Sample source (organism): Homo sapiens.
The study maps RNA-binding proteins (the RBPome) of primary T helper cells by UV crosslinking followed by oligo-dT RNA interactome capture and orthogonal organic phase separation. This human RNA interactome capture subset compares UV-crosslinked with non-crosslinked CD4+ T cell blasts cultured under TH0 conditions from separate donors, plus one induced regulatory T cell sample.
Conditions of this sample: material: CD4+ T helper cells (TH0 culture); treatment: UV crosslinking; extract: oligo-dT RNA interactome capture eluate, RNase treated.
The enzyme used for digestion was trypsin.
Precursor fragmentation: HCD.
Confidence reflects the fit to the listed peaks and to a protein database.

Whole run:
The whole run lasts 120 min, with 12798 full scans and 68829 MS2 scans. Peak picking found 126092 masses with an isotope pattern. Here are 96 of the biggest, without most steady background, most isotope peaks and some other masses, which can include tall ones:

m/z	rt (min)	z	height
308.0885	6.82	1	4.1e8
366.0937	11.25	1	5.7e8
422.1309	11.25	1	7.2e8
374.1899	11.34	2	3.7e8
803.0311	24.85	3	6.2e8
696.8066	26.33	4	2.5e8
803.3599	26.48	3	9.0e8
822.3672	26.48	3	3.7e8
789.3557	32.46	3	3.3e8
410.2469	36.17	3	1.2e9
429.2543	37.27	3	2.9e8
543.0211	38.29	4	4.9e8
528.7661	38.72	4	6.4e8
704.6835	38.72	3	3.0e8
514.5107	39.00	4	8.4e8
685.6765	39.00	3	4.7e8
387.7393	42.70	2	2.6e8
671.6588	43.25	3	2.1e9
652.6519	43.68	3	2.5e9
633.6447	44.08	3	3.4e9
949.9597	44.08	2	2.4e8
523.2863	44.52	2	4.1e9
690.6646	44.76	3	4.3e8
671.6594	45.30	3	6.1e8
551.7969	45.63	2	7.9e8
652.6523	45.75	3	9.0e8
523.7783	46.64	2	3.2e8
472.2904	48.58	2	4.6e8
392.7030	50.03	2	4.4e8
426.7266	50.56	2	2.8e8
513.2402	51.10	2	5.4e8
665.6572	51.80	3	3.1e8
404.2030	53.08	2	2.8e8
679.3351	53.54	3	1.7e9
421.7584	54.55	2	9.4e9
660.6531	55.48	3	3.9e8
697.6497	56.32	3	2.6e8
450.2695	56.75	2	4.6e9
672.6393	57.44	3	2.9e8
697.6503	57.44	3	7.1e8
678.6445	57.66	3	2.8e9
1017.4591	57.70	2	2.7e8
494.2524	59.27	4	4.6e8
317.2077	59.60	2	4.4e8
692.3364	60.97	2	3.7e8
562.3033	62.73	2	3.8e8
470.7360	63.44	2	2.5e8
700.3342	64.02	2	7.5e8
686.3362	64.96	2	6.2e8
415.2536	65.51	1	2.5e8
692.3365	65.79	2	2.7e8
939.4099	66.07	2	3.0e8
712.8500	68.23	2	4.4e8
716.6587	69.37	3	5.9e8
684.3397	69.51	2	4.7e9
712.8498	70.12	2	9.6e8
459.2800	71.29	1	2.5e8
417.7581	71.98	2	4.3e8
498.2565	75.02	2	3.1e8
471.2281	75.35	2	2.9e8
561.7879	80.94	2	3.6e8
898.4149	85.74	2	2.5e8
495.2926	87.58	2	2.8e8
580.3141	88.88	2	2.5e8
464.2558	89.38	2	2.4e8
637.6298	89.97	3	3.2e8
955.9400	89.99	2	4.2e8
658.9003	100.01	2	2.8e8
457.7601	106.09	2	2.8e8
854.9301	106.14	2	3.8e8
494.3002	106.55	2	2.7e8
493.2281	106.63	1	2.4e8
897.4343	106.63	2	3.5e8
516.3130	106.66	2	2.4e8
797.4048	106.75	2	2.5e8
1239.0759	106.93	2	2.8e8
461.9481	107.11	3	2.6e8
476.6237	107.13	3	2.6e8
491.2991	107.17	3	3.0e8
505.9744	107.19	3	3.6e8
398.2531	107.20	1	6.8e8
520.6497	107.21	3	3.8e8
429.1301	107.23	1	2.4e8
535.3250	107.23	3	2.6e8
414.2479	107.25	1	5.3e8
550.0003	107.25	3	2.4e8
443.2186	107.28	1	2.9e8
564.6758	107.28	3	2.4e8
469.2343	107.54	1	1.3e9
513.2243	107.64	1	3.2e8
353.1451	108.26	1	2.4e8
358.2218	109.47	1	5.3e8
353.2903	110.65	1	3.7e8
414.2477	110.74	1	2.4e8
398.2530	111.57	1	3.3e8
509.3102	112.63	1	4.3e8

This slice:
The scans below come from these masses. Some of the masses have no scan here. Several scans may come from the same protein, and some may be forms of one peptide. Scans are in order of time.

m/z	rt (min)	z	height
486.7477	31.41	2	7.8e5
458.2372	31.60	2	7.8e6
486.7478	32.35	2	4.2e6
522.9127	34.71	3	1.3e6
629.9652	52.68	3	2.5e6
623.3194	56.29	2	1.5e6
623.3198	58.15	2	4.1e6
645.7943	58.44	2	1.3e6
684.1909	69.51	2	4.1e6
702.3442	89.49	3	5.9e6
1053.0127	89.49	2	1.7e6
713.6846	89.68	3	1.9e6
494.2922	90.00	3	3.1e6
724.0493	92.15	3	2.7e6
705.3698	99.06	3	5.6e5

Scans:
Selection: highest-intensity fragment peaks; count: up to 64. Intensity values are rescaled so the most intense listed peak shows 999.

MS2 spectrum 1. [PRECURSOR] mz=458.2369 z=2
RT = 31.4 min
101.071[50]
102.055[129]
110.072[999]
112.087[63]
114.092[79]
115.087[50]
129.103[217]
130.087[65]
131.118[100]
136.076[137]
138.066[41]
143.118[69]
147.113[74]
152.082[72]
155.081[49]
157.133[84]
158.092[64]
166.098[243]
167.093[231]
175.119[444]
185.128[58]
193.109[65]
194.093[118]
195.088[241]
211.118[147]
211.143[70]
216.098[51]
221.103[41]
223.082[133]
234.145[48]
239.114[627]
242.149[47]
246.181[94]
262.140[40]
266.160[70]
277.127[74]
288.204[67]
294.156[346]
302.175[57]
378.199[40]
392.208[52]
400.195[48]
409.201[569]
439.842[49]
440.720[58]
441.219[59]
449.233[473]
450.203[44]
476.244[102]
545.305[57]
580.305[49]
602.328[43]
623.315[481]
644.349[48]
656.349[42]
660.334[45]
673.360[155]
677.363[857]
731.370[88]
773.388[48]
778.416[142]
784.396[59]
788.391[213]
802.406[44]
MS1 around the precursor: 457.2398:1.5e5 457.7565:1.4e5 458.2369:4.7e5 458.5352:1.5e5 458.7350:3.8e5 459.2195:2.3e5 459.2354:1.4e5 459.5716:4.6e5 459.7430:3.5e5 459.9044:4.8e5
Fragment assignments:
175.119	y1 +R
580.305	y4 +LYE
677.363	y5 +P
778.416	y6 +T
239.114	b2 +HT
158.092	y1-NH3
450.203	y3-NH3
660.334	y5-NH3
221.103	b2-H2O
211.118	a2
449.233	parent-H2O++
211.143	internal PL
102.055	E immonium
110.072	H immonium
112.087	R-NH3 immonium
136.076	Y immonium
Ranked matches:
* HTPLYER, probability 98%
From: Constitutive coactivator of PPAR-gamma-like protein 1 (FAM120A, Q9NZB2) (or a close relative)

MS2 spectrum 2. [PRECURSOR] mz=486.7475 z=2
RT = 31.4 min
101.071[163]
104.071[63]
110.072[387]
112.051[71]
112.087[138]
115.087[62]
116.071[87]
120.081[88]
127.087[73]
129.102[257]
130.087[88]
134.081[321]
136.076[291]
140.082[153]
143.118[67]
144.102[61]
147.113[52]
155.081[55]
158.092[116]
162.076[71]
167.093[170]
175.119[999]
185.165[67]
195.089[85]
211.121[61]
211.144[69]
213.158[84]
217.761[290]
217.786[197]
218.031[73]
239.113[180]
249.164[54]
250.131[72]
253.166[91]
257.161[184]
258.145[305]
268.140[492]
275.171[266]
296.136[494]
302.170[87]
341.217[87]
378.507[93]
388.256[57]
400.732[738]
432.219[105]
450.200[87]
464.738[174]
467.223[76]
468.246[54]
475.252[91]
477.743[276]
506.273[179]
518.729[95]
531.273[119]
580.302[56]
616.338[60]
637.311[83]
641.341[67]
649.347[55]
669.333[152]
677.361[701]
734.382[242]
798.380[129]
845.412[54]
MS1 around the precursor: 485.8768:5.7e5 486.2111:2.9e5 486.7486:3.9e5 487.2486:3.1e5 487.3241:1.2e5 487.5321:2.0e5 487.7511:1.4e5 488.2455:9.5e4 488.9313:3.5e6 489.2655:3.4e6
Against scan 1, the neutral mass is about 57.02 Da heavier. Shared peaks include that scan's y1, y4 and y5. Shifted by that mass: scan 1's b2 to 296.136.
Fragment assignments:
175.119	y1 +R
467.223	y3 +YE
580.302	y4 +L
677.361	y5 +P
296.136	b2 +H(cam)T
506.273	b4 +PL
669.333	b5 +Y
798.380	b6 +E
158.092	y1-NH3
450.200	y3-NH3
167.093	a1
268.140	a2
641.341	a5
477.743	parent-H2O++
211.144	internal PL
475.252	internal TPLY
110.072	H immonium
112.087	R-NH3 immonium
136.076	Y immonium
Ranked matches:
* H(cam)TPLYER, probability 75%
* (cam)-HTPLYER, probability 15%
The fragments leave the site open.
From: Constitutive coactivator of PPAR-gamma-like protein 1 (FAM120A, Q9NZB2) (or a close relative)

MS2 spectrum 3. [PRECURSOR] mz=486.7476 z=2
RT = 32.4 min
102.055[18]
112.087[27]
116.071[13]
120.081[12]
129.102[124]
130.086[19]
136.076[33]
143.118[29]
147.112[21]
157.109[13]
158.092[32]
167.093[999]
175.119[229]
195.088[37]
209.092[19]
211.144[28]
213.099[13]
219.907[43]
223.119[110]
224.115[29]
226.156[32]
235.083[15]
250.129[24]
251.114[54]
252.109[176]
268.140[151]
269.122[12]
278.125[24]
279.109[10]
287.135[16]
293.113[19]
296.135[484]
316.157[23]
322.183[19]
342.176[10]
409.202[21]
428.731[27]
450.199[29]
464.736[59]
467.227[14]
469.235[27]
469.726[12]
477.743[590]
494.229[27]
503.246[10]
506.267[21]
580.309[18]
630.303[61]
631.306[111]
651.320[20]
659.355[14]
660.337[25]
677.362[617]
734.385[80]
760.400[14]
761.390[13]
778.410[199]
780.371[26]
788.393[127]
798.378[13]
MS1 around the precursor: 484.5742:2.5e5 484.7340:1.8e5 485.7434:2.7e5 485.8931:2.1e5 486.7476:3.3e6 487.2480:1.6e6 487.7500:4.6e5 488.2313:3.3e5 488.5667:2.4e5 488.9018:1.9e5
Compared with scan 1, the neutral mass is about 57.02 Da heavier. The peaks in common include that scan's y1, y4, y5 and y6. Shifted by that mass: that scan's b2 to 296.135.
Fragment assignments:
175.119	y1 +R
467.227	y3 +YE
580.309	y4 +L
677.362	y5 +P
778.410	y6 +T
296.135	b2 +H(cam)T
506.267	b4 +PL
798.378	b6 +YE
157.109	y1-H2O
158.092	y1-NH3
287.135	y2-NH3
450.199	y3-NH3
659.355	y5-H2O
660.337	y5-NH3
760.400	y6-H2O
761.390	y6-NH3
278.125	b2-H2O
651.320	b5-H2O
780.371	b6-H2O
167.093	a1
268.140	a2
477.743	parent-H2O++
211.144	internal PL
293.113	internal YE
503.246	internal PLYE
102.055	E immonium
112.087	R-NH3 immonium
136.076	Y immonium
Ranked matches:
* H(cam)TPLYER, probability 80%
* (cam)-HTPLYER, probability 10%
The fragments leave the site open.
From: Constitutive coactivator of PPAR-gamma-like protein 1 (FAM120A, Q9NZB2) (or a close relative)

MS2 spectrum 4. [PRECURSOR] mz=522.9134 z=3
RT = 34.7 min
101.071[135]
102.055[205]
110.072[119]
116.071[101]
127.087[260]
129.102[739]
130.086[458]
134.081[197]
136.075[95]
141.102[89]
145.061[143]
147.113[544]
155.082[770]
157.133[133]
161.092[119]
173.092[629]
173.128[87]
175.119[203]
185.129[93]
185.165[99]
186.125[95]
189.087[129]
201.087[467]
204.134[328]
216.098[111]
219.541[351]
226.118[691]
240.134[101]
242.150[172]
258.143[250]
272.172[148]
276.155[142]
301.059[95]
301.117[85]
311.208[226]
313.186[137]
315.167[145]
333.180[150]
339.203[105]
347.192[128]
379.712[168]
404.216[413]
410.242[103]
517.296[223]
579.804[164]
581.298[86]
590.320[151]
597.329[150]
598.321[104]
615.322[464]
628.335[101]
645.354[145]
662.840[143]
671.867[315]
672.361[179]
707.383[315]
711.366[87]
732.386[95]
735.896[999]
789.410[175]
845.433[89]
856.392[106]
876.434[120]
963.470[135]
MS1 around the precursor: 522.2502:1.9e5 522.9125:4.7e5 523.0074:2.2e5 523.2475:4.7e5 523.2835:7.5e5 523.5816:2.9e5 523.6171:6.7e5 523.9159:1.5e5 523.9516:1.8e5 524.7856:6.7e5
Fragment assignments:
147.113	y1 +K
204.134	y2 +G
333.180	y3 +E
404.216	y4 +A
517.296	y5 +L
645.354	y6 +Q
732.386	y7 +S
789.410	y8 +G
876.434	y9 +S
963.470	y10 +S
201.087	b2 +AE
129.102	y1-H2O
130.086	y1-NH3
186.125	y2-H2O
315.167	y3-H2O
628.335	y6-NH3
173.092	a2
313.186	internal QLA
101.071	Q immonium
102.055	E immonium
Ranked matches:
* AEGSSTASSGSQLAEGK, probability 99%
From: Constitutive coactivator of PPAR-gamma-like protein 1 (FAM120A, Q9NZB2)

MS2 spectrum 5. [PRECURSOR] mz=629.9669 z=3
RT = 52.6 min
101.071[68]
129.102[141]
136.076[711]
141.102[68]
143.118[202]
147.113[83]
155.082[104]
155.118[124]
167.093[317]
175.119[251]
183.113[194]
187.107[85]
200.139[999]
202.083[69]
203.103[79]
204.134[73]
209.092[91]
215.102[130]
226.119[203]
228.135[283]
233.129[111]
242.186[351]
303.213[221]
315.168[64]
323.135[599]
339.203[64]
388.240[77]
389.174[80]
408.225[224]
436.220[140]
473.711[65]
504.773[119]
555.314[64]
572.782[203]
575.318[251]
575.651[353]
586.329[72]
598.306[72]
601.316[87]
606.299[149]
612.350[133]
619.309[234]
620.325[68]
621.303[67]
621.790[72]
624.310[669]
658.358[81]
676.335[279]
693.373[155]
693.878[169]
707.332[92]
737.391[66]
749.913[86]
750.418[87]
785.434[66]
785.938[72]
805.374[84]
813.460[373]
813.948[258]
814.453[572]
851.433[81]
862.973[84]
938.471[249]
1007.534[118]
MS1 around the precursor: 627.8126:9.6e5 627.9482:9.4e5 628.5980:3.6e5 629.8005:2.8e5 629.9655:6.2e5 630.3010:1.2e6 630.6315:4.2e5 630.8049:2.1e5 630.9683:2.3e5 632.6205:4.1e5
Fragment assignments:
147.113	y1 +K
204.134	y2 +G
167.093	y3++ +E
624.310	y5 +PH(cam)
737.391	y6 +I
851.433	y7 +N
938.471	y8 +S
228.135	b2 +NL
129.102	y1-H2O
187.107	y2-NH3
315.168	y3-H2O
606.299	y5-H2O
707.332	y12-NH3++
200.139	a2
101.071	Q immonium
136.076	Y immonium
Ranked matches:
* NLTEQNSYSNIPH(cam)EGK, probability 70%
* NLTEQNSYSNIPHE(cam)GK, probability 5%
* something unlisted, probability 25%
The fragments leave the site open.
From: Constitutive coactivator of PPAR-gamma-like protein 1 (FAM120A, Q9NZB2) (or a close relative), if the peptide is right

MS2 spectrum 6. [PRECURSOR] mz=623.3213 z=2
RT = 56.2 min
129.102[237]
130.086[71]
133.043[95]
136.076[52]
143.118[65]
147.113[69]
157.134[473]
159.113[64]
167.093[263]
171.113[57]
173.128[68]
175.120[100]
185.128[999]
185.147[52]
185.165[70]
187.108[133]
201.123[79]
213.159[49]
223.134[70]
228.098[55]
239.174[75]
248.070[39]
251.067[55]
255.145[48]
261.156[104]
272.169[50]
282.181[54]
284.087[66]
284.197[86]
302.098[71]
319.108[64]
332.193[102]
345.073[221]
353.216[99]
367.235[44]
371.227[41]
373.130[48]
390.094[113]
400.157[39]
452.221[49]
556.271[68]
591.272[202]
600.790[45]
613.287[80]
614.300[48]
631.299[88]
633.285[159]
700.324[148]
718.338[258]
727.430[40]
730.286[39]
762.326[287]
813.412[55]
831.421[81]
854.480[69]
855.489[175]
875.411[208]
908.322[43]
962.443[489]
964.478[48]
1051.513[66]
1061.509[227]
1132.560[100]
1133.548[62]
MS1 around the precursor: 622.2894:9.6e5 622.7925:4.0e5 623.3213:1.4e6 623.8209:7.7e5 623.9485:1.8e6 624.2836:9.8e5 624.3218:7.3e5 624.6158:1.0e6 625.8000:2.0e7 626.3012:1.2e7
Fragment assignments:
147.113	y1 +K
261.156	y2 +N
332.193	y3 +A
633.285	y5 +DE(cam)
762.326	y6 +E
875.411	y7 +I
962.443	y8 +S
1061.509	y9 +V
185.128	b2 +IA
284.197	b3 +V
371.227	b4 +S
129.102	y1-H2O
130.086	y1-NH3
353.216	b4-H2O
157.134	a2
143.118	internal AV-CO
159.113	internal VS-CO
171.113	internal AV
173.128	internal SI-CO
187.108	internal VS
201.123	internal SI
284.087	internal DE(cam)-H2O
302.098	internal DE(cam)
Ranked matches:
* IAVSIEDE(cam)ANK, probability 45%
* IAVSIED(cam)EANK, probability 30%
* something unlisted, probability 25%
The fragments leave the site open.
From: Constitutive coactivator of PPAR-gamma-like protein 1 (FAM120A, Q9NZB2), if the peptide is right

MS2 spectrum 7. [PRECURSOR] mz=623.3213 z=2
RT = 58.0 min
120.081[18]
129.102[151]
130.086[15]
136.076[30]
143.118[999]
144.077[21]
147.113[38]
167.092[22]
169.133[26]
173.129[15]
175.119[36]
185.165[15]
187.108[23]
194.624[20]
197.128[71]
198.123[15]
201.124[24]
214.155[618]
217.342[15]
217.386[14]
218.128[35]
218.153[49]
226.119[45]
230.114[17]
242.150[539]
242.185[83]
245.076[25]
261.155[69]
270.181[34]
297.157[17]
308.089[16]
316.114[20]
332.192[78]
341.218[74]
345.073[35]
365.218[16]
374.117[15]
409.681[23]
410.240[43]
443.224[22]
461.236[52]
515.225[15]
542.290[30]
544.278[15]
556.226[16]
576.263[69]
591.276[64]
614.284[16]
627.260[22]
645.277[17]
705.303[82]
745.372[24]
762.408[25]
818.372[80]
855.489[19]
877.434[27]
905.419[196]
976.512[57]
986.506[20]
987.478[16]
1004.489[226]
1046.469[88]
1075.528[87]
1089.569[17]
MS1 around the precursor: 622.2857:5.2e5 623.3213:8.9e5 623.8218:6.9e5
Fragment assignments:
147.113	y1 +K
261.155	y2 +N
332.192	y3 +A
461.236	y4 +E
576.263	y5 +D
705.303	y6 +E
905.419	y8 +SI
1004.489	y9 +V
1075.528	y10 +A
242.150	b2 +(cam)-IA
341.218	b3 +V
129.102	y1-H2O
130.086	y1-NH3
443.224	y4-H2O
410.240	b4-H2O
143.118	a1
214.155	a2
173.129	internal SI-CO
187.108	internal VS
201.124	internal SI
245.076	internal ED
316.114	internal DEA
374.117	internal EDE
Ranked matches:
* (cam)-IAVSIEDEANK, probability 85%
* something unlisted, probability 15%
From: Constitutive coactivator of PPAR-gamma-like protein 1 (FAM120A, Q9NZB2)

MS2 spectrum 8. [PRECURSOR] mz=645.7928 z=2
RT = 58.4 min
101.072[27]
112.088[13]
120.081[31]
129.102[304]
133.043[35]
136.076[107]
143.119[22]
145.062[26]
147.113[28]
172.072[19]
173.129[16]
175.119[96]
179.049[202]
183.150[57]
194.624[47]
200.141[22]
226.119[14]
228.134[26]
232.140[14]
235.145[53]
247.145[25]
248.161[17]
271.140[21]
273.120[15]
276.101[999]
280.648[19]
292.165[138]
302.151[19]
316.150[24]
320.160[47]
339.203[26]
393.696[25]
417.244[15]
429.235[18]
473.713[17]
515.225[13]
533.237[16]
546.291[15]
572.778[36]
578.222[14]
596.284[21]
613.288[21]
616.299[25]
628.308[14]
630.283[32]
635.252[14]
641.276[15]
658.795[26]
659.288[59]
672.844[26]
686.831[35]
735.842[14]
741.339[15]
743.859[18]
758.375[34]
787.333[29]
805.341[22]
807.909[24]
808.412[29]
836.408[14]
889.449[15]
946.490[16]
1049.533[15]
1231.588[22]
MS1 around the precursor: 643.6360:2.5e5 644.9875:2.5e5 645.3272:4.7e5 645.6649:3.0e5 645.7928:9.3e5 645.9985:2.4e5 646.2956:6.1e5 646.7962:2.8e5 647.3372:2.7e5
Fragment assignments:
179.049	y1 +C(cam)
276.101	y2 +P
145.062	b2 +GS
273.120	b3 +Q
578.222	b6 +M(ox)GT
805.341	b8 +VQ
659.288	b7-H2O
787.333	b8-H2O
200.141	internal VQ-CO
226.119	internal QP
228.134	internal VQ
339.203	internal QPI
101.072	Q immonium
133.043	C(cam) immonium
Ranked matches:
* GSQM(ox)GTVQPIPC(cam), probability 99%
From: Constitutive coactivator of PPAR-gamma-like protein 1 (FAM120A, Q9NZB2)

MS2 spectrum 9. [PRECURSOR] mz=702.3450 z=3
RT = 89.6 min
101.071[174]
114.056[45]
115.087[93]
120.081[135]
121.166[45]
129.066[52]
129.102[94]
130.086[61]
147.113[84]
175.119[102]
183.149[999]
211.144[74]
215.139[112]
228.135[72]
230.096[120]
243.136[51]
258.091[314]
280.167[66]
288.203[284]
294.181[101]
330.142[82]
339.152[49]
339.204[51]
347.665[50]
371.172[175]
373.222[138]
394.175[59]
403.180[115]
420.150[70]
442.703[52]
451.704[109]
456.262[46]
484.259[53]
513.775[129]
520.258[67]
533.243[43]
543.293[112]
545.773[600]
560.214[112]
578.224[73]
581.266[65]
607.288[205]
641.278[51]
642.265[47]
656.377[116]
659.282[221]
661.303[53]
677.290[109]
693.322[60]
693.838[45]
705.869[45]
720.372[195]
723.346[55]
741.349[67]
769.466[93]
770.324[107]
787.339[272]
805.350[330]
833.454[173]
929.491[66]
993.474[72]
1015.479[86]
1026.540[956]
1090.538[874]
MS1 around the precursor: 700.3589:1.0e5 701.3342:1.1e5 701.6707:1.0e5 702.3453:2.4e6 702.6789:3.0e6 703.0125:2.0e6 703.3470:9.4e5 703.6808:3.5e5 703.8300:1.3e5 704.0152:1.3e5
Against scan 8, this peptide measures about 814.44 Da heavier. The peaks in common include scan 8's b6 and b8. Shifted by that mass: scan 8's y1 to 993.474 (y8 here), y2 to 1090.538 (y9 here).
Fragment assignments:
175.119	y1 +R
373.222	y3 +PT
520.258	y4 +M(ox)
607.288	y5 +S
720.372	y6 +L
833.454	y7 +L
993.474	y8 +C(cam)
1090.538	y9 +P
545.773	y9++
420.150	b4
578.224	b6 +GT
677.290	b7 +V
805.350	b8 +Q
1015.479	b10 +PI
929.491	y8-CH4SO
1026.540	y9-CH4SO
513.775	y9-CH4SO++
705.869	y12-H2O++
560.214	b6-H2O
659.282	b7-H2O
741.349	b8-CH4SO
787.339	b8-H2O
339.204	internal QPI
371.172	internal IPC(cam)
484.259	internal IPC(cam)L
101.071	Q immonium
Ranked matches:
* GSQM(ox)GTVQPIPC(cam)LLSM(ox)PTR, probability 99%
From: Constitutive coactivator of PPAR-gamma-like protein 1 (FAM120A, Q9NZB2)

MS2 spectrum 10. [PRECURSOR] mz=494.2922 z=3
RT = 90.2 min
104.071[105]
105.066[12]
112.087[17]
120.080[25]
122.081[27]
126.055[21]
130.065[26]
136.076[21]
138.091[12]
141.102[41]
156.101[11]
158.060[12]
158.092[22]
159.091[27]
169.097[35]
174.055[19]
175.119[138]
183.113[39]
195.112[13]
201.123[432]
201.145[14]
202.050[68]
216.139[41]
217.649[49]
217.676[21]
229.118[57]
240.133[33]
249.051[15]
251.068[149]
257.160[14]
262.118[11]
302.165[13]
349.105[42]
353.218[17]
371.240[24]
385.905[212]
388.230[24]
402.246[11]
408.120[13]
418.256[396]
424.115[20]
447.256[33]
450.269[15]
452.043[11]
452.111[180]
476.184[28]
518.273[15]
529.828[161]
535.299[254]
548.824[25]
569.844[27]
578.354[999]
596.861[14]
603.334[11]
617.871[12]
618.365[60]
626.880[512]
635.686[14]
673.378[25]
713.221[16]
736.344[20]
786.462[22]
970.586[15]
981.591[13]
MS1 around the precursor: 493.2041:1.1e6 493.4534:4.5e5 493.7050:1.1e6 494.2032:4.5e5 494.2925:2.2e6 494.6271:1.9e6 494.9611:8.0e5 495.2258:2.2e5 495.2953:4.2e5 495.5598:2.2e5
Fragment assignments:
175.119	y1 +R
371.240	y3 +PV
402.246	y6++ +LYR
529.828	y9++ +AAL
578.354	y10++ +P
385.905	y10+++
626.880	y11++ +P
418.256	y11+++
229.118	b2 +DL
158.092	y1-NH3
257.160	y2-NH3
673.378	y5-NH3
786.462	y6-NH3
970.586	y8-NH3
569.844	y10-NH3++
618.365	y11-NH3++
201.123	a2
141.102	internal PA-CO
169.097	internal PA
195.112	internal PP
240.133	internal PAA
353.218	internal PAAL
450.269	internal PPAAL
112.087	R-NH3 immonium
136.076	Y immonium
Ranked matches:
* DLPPAALLYRPVR, probability 99%
From: Constitutive coactivator of PPAR-gamma-like protein 1 (FAM120A, Q9NZB2)

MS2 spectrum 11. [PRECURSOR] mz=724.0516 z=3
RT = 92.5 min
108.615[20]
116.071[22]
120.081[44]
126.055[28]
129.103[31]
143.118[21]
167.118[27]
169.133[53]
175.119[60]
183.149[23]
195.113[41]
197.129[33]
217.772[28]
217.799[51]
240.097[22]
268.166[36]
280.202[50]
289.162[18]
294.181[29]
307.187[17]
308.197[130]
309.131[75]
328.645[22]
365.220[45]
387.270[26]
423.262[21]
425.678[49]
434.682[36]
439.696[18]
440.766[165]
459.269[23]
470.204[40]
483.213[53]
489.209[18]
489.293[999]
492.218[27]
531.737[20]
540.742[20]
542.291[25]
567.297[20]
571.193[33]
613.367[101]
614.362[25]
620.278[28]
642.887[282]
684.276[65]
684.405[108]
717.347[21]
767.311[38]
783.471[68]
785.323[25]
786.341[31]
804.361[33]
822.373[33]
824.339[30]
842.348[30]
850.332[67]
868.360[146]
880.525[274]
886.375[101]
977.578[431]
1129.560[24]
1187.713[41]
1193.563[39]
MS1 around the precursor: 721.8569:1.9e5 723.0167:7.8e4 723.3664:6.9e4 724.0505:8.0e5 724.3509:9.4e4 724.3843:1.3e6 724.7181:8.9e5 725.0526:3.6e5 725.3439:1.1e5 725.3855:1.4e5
Fragment assignments:
175.119	y1 +R
387.270	y3 +VL
613.367	y5 +PE
307.187	y5++
684.405	y6 +A
783.471	y7 +V
880.525	y8 +P
440.766	y8++
977.578	y9 +P
489.293	y9++
1187.713	y11 +PL
642.887	y12++ +P
309.131	b2 +NH(cam)
571.193	b4 +M(ox)D
684.276	b5 +I
785.323	b6 +T
886.375	b7 +T
492.218	b8++ +P
540.742	b9++ +P
1193.563	b10 +L
620.278	b5-CH4SO
767.311	b6-H2O
822.373	b7-CH4SO
868.360	b7-H2O
434.682	b7-H2O++
483.213	b8-H2O++
531.737	b9-H2O++
1129.560	b10-CH4SO
167.118	internal PP-CO
169.133	internal PV-CO
195.113	internal PP
197.129	internal PV
268.166	internal PVA
294.181	internal PPV
308.197	internal PPL
365.220	internal PPVA
Ranked matches:
* NH(cam)M(ox)DITTPPLPPVAPEVLR, probability 55%
* (cam)-NHM(ox)DITTPPLPPVAPEVLR, probability 15%
* something unlisted, probability 30%
The fragments leave the site open.
From: Constitutive coactivator of PPAR-gamma-like protein 1 (FAM120A, Q9NZB2), if the peptide is right

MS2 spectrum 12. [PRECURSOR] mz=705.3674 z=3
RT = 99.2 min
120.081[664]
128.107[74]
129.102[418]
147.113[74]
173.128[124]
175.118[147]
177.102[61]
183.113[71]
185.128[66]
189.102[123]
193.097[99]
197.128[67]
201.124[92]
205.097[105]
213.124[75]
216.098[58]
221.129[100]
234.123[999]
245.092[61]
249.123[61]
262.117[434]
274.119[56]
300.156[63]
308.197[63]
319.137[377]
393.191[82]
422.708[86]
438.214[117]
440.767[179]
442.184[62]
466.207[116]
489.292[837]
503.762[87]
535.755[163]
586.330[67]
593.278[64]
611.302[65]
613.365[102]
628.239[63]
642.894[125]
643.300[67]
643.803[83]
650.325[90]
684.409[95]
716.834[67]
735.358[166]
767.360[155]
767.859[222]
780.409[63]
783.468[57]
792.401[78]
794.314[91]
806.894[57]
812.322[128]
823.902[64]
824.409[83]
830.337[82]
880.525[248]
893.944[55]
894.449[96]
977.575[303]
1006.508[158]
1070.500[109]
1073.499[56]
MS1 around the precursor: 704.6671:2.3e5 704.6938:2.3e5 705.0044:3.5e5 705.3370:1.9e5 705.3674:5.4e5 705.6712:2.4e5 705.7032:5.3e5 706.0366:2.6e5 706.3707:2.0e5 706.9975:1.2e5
Fragment assignments:
175.118	y1 +R
613.365	y5
684.409	y6 +A
783.468	y7 +V
880.525	y8 +P
440.767	y8++
977.575	y9 +P
489.292	y9++
642.894	y12++ +PPL
628.239	b5
830.337	b7 +TT
812.322	b7-H2O
300.156	internal TTP
308.197	internal PPL
Ranked matches:
* N(deam)HM(ox)DITTPPLPPVAPEVLR, probability 85%
* something unlisted, probability 15%
From: Constitutive coactivator of PPAR-gamma-like protein 1 (FAM120A, Q9NZB2)

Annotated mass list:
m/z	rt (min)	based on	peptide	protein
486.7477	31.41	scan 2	H(cam)TPLYER (site uncertain)	FAM120A (or a close relative)
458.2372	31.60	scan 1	HTPLYER	FAM120A (or a close relative)
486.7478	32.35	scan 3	H(cam)TPLYER (site uncertain)	FAM120A (or a close relative)
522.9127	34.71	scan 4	AEGSSTASSGSQLAEGK	FAM120A
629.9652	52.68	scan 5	NLTEQNSYSNIPH(cam)EGK (uncertain)	FAM120A (or a close relative), if the peptide is right
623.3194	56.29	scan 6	IAVSIEDE(cam)ANK (only a guess)	FAM120A, if the peptide is right
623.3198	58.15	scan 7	(cam)-IAVSIEDEANK	FAM120A
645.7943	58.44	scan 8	GSQM(ox)GTVQPIPC(cam)	FAM120A
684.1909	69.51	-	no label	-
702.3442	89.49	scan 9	GSQM(ox)GTVQPIPC(cam)LLSM(ox)PTR	FAM120A
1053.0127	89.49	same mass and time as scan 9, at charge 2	GSQM(ox)GTVQPIPC(cam)LLSM(ox)PTR	FAM120A
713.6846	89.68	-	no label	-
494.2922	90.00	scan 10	DLPPAALLYRPVR	FAM120A
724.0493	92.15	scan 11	NH(cam)M(ox)DITTPPLPPVAPEVLR (uncertain)	FAM120A, if the peptide is right
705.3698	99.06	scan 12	N(deam)HM(ox)DITTPPLPPVAPEVLR	FAM120A

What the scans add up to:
- Scans 1, 2, 3, 4, 7, 8, 9, 10 and 12: 7 peptides of Constitutive coactivator of PPAR-gamma-like protein 1 (FAM120A, Q9NZB2). These scans cover residues 427-433, 503-557 and 583-606 of its 1118 residues. 1 of the peptides could also come from a close relative. Scans 5, 6 and 11 may belong here too.